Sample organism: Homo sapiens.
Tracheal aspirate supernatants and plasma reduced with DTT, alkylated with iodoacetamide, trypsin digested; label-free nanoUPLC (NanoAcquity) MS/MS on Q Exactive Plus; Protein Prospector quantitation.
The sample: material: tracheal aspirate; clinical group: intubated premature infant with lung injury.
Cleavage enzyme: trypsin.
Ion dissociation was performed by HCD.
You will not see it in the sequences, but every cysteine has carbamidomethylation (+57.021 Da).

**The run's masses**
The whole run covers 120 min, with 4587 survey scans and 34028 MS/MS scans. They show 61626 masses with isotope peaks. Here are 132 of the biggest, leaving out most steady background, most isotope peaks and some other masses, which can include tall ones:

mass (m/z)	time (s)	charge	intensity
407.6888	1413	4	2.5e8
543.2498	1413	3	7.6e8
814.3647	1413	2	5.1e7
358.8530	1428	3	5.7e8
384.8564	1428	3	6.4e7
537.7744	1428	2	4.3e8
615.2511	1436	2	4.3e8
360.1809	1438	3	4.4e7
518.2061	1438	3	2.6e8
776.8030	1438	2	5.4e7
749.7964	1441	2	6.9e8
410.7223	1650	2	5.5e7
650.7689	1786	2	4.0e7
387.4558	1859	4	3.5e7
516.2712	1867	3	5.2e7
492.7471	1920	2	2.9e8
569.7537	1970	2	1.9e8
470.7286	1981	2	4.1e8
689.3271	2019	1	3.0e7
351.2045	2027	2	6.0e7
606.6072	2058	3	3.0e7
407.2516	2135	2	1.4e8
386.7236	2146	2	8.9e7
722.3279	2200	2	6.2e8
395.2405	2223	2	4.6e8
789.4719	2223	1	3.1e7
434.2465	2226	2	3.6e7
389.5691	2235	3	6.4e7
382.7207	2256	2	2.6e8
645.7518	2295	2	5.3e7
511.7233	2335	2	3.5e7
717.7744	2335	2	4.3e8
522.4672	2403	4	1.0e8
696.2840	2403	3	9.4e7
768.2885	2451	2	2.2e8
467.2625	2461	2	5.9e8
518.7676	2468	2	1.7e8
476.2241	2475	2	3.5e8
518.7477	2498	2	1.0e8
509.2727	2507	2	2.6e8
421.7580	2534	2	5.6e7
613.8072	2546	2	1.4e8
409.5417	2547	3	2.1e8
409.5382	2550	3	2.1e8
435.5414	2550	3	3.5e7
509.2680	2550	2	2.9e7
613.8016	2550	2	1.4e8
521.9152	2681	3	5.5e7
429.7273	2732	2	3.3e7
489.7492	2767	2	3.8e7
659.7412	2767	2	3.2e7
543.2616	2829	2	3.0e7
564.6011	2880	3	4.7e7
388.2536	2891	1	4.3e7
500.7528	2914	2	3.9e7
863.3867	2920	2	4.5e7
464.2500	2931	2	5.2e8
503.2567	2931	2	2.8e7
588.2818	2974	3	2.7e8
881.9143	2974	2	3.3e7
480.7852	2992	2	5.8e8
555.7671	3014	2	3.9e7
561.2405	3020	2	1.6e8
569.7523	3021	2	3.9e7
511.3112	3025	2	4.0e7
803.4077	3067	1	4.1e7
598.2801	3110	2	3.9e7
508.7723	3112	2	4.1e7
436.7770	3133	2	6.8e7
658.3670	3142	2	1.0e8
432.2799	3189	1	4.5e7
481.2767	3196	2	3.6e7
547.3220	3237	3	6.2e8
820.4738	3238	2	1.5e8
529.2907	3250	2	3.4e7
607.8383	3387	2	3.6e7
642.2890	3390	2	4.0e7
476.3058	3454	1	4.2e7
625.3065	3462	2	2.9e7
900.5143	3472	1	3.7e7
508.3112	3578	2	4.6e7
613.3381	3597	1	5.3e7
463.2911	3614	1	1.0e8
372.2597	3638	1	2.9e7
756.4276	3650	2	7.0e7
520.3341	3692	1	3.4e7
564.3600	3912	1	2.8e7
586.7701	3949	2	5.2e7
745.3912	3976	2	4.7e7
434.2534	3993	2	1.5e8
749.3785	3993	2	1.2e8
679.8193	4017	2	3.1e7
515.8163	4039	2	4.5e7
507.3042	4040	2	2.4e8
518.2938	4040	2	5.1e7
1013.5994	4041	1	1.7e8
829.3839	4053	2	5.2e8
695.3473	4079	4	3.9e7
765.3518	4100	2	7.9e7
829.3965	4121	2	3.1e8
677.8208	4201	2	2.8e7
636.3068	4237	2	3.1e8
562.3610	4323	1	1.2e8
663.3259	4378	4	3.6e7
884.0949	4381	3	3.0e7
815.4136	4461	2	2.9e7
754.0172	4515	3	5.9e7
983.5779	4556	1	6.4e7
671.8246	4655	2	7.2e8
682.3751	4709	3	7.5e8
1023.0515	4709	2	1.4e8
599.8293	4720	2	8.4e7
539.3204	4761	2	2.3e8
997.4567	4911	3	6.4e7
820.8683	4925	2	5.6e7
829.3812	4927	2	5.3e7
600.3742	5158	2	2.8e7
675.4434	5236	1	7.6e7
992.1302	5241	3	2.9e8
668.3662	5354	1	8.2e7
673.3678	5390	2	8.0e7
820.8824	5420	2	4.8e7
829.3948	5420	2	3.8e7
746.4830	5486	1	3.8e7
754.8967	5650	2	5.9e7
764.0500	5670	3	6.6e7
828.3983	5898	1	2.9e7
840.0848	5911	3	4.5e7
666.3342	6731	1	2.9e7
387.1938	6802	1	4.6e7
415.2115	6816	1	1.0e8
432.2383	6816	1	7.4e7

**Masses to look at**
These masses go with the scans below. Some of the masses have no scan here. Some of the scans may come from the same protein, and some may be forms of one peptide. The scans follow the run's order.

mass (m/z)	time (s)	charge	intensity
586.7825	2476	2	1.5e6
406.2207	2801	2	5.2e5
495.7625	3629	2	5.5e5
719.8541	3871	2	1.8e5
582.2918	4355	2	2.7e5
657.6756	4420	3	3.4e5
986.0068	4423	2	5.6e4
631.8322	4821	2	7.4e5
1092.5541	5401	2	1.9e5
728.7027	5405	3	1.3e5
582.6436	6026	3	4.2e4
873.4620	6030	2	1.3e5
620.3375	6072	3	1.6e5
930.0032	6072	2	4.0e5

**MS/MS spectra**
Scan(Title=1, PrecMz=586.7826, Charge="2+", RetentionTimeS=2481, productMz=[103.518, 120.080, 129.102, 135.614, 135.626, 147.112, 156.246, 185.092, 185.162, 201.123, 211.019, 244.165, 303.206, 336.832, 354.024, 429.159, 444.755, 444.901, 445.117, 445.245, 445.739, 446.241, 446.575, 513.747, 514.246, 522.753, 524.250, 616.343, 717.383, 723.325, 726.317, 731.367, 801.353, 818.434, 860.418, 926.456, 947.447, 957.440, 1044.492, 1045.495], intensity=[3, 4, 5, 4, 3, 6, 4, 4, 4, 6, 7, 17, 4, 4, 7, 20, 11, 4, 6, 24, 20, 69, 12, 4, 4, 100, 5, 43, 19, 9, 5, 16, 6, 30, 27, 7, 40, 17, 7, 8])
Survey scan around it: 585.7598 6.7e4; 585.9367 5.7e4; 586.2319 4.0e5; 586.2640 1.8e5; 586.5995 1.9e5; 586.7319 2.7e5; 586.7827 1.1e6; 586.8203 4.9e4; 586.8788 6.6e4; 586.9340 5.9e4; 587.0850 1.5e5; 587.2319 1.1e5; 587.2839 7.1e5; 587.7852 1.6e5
Ranked matches:
  GAPSEDPQFPK | 0.99
Explained peaks:
- 522.753: y9²⁺
- 616.343: y5
- 947.447: y8
- 860.418: y7
- 429.159: internal PSED
- 244.165: y2
- 731.367: y6
- 1045.495: y9 13C
- 1044.492: y9
- 147.112: y1
- 129.102: y1-H2O
- 514.246: y9-NH3²⁺
- 185.092: internal PS
- 513.747: y9-H2O²⁺
- 120.080: imm. F

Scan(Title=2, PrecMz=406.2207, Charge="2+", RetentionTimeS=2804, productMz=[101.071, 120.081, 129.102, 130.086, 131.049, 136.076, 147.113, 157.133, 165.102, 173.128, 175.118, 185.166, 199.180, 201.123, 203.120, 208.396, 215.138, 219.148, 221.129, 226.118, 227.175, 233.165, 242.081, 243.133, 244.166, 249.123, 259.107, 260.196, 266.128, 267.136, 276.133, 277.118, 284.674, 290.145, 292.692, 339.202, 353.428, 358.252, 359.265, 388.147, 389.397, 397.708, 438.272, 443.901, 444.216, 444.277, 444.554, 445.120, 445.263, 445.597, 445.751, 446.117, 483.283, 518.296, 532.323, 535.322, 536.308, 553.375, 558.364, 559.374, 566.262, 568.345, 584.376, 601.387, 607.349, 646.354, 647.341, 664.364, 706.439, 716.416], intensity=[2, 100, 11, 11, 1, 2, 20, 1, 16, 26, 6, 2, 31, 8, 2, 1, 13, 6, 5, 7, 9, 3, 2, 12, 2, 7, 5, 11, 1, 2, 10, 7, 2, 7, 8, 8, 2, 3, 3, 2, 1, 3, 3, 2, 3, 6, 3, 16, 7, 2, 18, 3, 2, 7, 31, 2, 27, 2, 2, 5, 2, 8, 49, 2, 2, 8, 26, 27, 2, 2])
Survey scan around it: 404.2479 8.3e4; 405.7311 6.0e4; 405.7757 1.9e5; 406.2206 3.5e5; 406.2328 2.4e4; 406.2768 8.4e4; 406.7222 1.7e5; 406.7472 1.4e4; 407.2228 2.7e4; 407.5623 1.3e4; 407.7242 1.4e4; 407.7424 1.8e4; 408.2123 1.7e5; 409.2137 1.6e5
Ranked matches:
  FEGLFAK | 0.55
Explained peaks:
- 120.081: imm. F
- 664.364: y6
- 647.341: y6-NH3
- 147.113: y1
- 129.102: y1-H2O
- 130.086: y1-NH3
- 201.123: y2-NH3
- 646.354: y6-H2O
- 518.296: y5-NH3
- 249.123: a2
- 277.118: b2
- 259.107: b2-H2O
- 397.708: precursor-NH3²⁺
- 535.322: y5

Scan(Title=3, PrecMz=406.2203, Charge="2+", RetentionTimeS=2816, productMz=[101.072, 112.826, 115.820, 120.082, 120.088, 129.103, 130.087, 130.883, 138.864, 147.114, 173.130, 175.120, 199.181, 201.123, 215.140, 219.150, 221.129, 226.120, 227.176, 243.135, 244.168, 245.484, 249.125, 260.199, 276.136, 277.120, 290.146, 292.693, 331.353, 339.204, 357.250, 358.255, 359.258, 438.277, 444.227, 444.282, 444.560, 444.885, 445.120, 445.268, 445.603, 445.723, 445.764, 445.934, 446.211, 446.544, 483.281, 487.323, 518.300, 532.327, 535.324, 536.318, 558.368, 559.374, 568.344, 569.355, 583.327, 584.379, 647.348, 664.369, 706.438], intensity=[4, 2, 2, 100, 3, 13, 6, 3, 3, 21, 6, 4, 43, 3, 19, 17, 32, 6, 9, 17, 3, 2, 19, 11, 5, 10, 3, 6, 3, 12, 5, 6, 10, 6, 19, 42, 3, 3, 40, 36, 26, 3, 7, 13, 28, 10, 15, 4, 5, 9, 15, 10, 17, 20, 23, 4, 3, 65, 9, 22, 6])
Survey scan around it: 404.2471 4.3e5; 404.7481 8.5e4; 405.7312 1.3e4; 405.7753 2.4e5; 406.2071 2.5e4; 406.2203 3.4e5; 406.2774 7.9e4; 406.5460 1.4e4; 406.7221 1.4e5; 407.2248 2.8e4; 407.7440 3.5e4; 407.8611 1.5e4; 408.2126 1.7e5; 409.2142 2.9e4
Ranked matches:
  FEGLFAK | 0.40
  FEPPPPK | 0.20
More than one sequence is compatible with the scan.
Explained peaks (top candidate):
- 120.082: imm. F
- 664.369: y6
- 147.114: y1
- 249.125: a2
- 535.324: y5
- 129.103: y1-H2O
- 277.120: b2
- 647.348: y6-NH3
- 130.087: y1-NH3
- 518.300: y5-NH3
- 201.123: y2-NH3

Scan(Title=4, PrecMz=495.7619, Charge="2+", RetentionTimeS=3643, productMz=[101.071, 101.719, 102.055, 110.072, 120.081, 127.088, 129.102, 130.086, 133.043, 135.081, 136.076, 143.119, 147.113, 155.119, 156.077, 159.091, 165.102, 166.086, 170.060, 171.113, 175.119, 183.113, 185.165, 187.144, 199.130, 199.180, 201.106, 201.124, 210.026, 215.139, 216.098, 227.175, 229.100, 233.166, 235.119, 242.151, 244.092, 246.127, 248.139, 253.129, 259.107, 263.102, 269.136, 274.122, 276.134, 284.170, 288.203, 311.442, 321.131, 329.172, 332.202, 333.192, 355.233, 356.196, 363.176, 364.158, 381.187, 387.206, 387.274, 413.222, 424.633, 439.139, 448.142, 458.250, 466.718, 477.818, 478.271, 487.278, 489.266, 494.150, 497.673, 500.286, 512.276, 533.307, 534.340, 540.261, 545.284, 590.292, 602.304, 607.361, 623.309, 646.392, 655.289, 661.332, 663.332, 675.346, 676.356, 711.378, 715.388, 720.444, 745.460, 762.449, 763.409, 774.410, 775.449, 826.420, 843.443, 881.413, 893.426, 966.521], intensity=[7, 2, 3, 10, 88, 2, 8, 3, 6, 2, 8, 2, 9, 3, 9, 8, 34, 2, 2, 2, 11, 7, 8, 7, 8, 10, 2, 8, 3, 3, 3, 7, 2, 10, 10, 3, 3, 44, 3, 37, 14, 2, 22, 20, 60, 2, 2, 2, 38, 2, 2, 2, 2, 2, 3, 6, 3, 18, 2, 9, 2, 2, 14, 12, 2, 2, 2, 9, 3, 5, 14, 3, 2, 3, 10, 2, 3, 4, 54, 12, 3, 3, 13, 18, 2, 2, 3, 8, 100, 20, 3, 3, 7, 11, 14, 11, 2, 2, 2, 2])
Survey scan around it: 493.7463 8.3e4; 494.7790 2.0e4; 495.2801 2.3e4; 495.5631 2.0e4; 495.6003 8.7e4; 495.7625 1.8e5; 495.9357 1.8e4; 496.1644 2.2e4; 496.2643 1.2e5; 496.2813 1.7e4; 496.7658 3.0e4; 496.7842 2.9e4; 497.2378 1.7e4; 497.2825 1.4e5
Ranked matches:
  FQIGSPWR | 0.75
  FQLGSPWR | 0.20
Mass alone cannot separate the I and L versions.
Explained peaks (top candidate):
- 715.388: y6
- 120.081: imm. F
- 276.134: b2
- 602.304: y5
- 259.107: b2-NH3
- 458.250: y3
- 826.420: y7-NH3
- 175.119: y1
- 413.222: y7-H2O²⁺
- 159.091: imm. W
- 101.071: imm. Q
- 545.284: y4
- 248.139: a2
- 843.443: y7

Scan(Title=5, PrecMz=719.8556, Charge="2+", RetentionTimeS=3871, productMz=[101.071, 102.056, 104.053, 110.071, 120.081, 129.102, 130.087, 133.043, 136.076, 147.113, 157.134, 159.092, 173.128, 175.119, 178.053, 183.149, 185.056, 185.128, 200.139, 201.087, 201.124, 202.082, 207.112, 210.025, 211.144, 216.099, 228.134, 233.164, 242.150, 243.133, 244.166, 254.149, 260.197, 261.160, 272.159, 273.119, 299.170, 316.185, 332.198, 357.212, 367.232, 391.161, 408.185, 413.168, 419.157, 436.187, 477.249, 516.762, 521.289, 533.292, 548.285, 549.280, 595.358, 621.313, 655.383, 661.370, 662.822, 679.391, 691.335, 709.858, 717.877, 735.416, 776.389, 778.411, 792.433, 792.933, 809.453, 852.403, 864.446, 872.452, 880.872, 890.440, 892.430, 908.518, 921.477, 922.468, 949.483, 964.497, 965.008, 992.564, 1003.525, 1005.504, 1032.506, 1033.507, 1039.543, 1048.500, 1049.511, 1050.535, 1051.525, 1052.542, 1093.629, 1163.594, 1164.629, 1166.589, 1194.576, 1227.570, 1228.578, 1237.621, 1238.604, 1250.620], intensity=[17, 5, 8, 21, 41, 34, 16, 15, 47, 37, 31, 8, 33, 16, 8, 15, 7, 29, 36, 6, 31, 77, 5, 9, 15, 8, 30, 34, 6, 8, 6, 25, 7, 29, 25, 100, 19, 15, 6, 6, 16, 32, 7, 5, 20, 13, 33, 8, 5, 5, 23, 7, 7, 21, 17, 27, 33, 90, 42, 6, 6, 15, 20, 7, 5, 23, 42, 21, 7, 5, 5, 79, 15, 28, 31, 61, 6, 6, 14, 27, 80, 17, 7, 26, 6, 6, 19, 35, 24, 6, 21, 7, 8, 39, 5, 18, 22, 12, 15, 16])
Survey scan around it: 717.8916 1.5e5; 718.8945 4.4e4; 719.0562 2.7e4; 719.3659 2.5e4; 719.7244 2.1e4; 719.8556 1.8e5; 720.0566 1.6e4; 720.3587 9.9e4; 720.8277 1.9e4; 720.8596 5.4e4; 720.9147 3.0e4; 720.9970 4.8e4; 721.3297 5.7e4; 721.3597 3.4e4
Ranked matches:
  SNAYLNDLAGCIK | 0.99
Explained peaks:
- 273.119: b3
- 1003.525: y9
- 890.440: y8
- 202.082: b2
- 136.076: imm. Y
- 1166.589: y10
- 147.113: y1
- 129.102: y1-H2O
- 477.249: y4
- 661.370: y6
- 548.285: y5
- 419.157: b4-NH3
- 130.087: y1-NH3
- 133.043: imm. C(cam)
- 436.187: b4
- 1237.621: y11
- 408.185: a4
- 260.197: y2
- 185.056: b2-NH3
- 242.150: internal LAG

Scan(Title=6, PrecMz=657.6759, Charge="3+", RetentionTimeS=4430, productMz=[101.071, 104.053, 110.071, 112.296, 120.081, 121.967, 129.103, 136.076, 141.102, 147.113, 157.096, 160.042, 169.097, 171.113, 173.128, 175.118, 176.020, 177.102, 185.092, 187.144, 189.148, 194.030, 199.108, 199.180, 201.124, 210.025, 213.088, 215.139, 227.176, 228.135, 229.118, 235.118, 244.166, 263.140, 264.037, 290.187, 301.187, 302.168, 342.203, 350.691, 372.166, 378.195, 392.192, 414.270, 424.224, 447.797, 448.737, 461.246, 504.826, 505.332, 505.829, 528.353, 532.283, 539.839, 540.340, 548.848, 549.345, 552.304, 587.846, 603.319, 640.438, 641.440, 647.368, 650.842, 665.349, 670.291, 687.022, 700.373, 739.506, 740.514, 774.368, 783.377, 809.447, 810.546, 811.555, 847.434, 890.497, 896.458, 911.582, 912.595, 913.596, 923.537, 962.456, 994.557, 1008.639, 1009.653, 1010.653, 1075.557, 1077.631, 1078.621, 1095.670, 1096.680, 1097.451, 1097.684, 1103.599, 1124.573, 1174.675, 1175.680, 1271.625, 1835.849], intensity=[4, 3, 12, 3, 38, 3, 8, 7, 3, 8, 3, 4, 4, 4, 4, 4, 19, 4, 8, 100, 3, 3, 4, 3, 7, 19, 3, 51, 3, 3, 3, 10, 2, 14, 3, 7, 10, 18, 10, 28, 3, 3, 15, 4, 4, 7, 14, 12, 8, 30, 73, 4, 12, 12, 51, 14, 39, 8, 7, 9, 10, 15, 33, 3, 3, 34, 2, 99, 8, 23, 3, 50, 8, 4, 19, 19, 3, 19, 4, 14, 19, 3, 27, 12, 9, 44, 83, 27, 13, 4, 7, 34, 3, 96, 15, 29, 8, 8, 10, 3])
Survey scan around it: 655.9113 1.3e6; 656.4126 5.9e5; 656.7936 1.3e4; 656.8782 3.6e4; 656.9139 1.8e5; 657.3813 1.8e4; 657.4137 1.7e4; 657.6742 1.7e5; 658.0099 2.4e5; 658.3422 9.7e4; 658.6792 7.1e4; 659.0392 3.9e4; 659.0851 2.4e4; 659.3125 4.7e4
Ranked matches:
  HFSPSNIILDFPAAGSAAR | 0.99
Explained peaks:
- 700.373: y8
- 783.377: b7
- 120.081: imm. F
- 670.291: b6
- 1124.573: b10
- 350.691: y8²⁺
- 962.456: y10
- 1075.557: y11
- 896.458: b8
- 847.434: y9
- 302.168: y7²⁺
- 392.192: b7²⁺
- 448.737: b8²⁺
- 110.071: imm. H
- 532.283: y6
- 461.246: y5
- 1271.625: b11
- 342.203: internal ILD
- 603.319: y7
- 175.118: y1
- 424.224: y9²⁺
- 372.166: b3

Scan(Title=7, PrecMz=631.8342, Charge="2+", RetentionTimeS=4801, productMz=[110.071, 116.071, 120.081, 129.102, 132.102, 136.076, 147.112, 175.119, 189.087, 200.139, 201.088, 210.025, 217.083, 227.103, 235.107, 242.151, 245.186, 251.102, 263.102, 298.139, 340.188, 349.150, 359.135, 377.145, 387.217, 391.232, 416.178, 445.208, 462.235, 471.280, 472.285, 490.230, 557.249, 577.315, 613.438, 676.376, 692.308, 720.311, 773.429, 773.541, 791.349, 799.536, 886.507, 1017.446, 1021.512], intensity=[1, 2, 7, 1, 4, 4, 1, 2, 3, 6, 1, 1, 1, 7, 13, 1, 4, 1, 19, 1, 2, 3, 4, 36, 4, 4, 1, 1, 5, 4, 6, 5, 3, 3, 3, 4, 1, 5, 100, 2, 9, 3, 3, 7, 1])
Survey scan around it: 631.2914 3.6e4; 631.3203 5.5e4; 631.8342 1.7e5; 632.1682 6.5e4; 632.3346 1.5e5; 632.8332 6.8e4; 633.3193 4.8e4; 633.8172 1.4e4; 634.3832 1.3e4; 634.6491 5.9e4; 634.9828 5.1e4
Ranked matches:
  DFNIPGFPTVR | 0.99
Explained peaks:
- 773.429: y7
- 377.145: b3
- 263.102: b2
- 235.107: a2
- 120.081: imm. F
- 472.285: y4
- 462.235: a4
- 490.230: b4
- 387.217: y7²⁺
- 359.135: b3-H2O
- 676.376: y6
- 886.507: y8
- 349.150: a3
- 175.119: y1

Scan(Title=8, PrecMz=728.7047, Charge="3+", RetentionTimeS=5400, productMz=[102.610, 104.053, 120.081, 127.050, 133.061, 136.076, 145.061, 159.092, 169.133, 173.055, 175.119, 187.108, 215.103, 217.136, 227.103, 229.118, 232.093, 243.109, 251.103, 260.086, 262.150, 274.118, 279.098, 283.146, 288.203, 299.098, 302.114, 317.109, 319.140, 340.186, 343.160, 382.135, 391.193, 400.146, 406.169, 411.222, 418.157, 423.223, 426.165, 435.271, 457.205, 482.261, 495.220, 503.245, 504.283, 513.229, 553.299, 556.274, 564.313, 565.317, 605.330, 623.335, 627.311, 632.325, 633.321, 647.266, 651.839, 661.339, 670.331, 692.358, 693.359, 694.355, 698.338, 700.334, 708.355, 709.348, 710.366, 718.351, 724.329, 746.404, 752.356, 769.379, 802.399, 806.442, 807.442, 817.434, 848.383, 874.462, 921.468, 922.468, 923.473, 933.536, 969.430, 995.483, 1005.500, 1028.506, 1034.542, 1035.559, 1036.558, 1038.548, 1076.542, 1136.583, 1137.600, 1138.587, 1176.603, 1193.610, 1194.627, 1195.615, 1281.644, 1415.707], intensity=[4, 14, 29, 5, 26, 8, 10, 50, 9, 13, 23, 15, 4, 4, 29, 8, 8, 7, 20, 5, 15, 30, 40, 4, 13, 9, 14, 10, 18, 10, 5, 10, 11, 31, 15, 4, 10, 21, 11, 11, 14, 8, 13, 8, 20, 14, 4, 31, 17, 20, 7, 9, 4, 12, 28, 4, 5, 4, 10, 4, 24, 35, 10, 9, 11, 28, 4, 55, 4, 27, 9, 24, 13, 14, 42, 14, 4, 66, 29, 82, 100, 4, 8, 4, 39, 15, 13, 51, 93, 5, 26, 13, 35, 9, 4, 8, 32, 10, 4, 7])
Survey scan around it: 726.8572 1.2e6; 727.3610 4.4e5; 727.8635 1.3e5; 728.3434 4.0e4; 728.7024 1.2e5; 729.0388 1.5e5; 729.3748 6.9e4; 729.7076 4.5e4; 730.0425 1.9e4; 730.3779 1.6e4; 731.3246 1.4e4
Ranked matches:
  DVQNVAAAPELAMGALELESR | 0.99
Explained peaks:
- 874.462: y8
- 1005.500: y9
- 556.274: b5
- 921.468: y18²⁺
- 633.321: y5
- 746.404: y6
- 1076.542: y10
- 769.379: b8
- 175.119: y1
- 504.283: y4
- 262.150: y2
- 187.108: a2
- 817.434: y7
- 104.053: imm. M
- 457.205: b4
- 391.193: y3
- 708.355: y13²⁺
- 698.338: b7
- 340.186: internal PEL
- 752.356: b8-NH3
- 1415.707: y13
- 343.160: b3
- 995.483: b10
- 627.311: b6
- 215.103: b2
- 411.222: internal APEL

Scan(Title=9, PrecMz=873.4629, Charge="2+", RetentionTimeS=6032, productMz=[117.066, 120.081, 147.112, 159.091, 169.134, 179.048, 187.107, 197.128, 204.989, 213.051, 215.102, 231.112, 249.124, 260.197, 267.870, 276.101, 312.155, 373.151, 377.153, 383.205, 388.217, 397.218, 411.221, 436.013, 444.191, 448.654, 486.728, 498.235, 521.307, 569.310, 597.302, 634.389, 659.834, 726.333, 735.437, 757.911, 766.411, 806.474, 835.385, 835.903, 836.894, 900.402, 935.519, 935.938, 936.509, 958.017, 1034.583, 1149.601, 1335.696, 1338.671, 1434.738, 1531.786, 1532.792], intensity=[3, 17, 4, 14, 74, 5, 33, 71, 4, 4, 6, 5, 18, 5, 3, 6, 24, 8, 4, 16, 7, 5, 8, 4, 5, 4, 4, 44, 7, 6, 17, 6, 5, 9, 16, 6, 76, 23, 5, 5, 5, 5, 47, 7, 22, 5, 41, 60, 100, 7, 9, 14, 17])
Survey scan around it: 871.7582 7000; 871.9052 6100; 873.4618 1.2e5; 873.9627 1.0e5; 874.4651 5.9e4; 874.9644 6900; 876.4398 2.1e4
Ranked matches:
  DVPVWDVEATLNFLK | 0.99
Explained peaks:
- 1335.696: y11
- 766.411: y13²⁺
- 169.134: internal VP-CO
- 197.128: internal VP
- 1149.601: y10
- 935.519: y8
- 498.235: internal PVWD
- 1034.583: y9
- 187.107: a2
- 312.155: b3
- 806.474: y7
- 120.081: imm. F
- 597.302: b5
- 735.437: y6
- 383.205: internal PVW
- 159.091: imm. W
- 1434.738: y12
- 411.221: b4
- 521.307: y4
- 215.102: b2
- 634.389: y5
- 569.310: a5
- 260.197: y2
- 659.834: y11-NH3²⁺
- 147.112: y1

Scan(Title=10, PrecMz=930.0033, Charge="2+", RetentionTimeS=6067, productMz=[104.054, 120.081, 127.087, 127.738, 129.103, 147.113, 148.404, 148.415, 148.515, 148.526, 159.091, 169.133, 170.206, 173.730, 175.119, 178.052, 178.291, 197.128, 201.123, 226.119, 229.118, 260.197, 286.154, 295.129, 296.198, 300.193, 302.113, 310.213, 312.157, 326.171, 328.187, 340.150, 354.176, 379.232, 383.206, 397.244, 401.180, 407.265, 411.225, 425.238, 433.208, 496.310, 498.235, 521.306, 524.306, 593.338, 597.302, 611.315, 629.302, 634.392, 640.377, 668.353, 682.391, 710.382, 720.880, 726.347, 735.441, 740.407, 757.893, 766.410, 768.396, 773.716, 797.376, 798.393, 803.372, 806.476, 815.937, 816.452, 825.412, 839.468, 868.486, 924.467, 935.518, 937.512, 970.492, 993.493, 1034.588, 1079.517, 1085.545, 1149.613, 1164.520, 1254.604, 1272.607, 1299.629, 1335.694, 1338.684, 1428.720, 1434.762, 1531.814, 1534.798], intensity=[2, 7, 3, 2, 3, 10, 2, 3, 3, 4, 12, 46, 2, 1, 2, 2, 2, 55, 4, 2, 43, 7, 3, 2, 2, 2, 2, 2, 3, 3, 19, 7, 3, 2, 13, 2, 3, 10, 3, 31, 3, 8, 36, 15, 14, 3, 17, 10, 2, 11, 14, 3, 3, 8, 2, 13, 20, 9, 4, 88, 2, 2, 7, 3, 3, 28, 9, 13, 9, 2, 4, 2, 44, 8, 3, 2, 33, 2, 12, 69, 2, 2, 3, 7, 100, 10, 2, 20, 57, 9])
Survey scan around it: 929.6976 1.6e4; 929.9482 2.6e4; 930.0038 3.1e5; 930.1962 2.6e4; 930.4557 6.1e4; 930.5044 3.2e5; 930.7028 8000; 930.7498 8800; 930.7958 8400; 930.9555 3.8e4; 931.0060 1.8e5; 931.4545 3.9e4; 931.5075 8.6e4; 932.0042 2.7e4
Against scan 9, the neutral mass is about 113.08 Da heavier. Recurring here: scan 9's y6, y7, y8, y9, y10, y11, y12 and y13²⁺. Shifted by that mass: scan 9's b2 to 328.187 (b3 here), b3 to 425.238 (b4 here), b4 to 524.306 (b5 here), b5 to 710.382 (b6 here).
Ranked matches:
  LDVPVWDVEATLNFLK | 0.99
Explained peaks:
- 1335.694: y11
- 766.410: y13²⁺
- 1149.613: y10
- 1531.814: y13
- 197.128: internal VP
- 169.133: internal VP-CO
- 935.518: y8
- 229.118: b2
- 498.235: internal PVWD
- 1034.588: y9
- 425.238: b4
- 806.476: y7
- 735.441: y6
- 1434.762: y12
- 328.187: b3
- 597.302: internal PVWDV
- 521.306: y4
- 524.306: b5
- 726.347: internal PVWDVE
- 383.206: internal PVW
- 159.091: imm. W
- 634.392: y5
- 147.113: y1
- 1338.684: b12
- 407.265: y3
- 825.412: b7
- 815.937: y14²⁺
- 710.382: b6
- 496.310: a5
- 260.197: y2
- 120.081: imm. F
- 757.893: y13-NH3²⁺
- 201.123: a2
- 286.154: internal VW
- 411.225: internal DVPV
- 129.103: y1-H2O
- 401.180: internal VWD
- 682.391: a6
- 668.353: y11²⁺
- 312.157: internal DVP
- 397.244: a4
- 302.113: internal WD
- 296.198: internal VPV
- 300.193: a3

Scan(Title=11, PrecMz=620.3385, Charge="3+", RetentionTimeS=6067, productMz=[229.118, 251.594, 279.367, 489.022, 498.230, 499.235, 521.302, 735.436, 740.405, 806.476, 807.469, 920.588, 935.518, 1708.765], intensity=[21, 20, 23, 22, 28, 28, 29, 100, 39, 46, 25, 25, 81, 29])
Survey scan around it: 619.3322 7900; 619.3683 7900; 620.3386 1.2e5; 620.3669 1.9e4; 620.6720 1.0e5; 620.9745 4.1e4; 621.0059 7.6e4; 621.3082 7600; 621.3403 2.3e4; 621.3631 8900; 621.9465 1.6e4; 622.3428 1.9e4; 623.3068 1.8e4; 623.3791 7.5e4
Same neutral mass as scan 10, in a different charge state and at about the same time. The peaks in common include that scan's b2, y4, y6, y7 and y8.
Ranked matches:
  LDVPVWDVEATLNFLK | 0.90
Explained peaks:
- 735.436: y6
- 935.518: y8
- 806.476: y7
- 521.302: y4
- 498.230: internal PVWD
- 229.118: b2

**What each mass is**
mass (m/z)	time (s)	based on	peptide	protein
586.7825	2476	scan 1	GAPSEDPQFPK	QSOX1
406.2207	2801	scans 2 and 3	FEGLFAK (uncertain)	-
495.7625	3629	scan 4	FQIGSPWR (I or L uncertain)	ALDH1A1 (or a close relative)
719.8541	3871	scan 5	SNAYLNDLAGCIK	ALDH1A1
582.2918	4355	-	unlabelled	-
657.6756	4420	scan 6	HFSPSNIILDFPAAGSAAR	QSOX1
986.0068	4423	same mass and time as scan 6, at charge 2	HFSPSNIILDFPAAGSAAR	QSOX1
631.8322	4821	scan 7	DFNIPGFPTVR	QSOX1
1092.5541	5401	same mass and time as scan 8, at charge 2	DVQNVAAAPELAMGALELESR	QSOX1
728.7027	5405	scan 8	DVQNVAAAPELAMGALELESR	QSOX1
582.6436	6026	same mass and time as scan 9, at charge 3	DVPVWDVEATLNFLK	QSOX1
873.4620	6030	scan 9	DVPVWDVEATLNFLK	QSOX1
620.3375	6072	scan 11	LDVPVWDVEATLNFLK	QSOX1
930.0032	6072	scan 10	LDVPVWDVEATLNFLK	QSOX1

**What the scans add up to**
- Scans 1, 6, 7, 8, 9, 10 and 11: 6 peptides of Sulfhydryl oxidase 1 (QSOX1, O00391). These scans cover residues 112-122, 490-500, 517-532, 534-552 and 554-574 of its 747 residues.
- Scans 4 and 5: 2 peptides of Aldehyde dehydrogenase 1A1 (ALDH1A1, P00352). These scans cover residues 71-78 and 116-128 of its 501 residues. 1 of the peptides could also come from a close relative.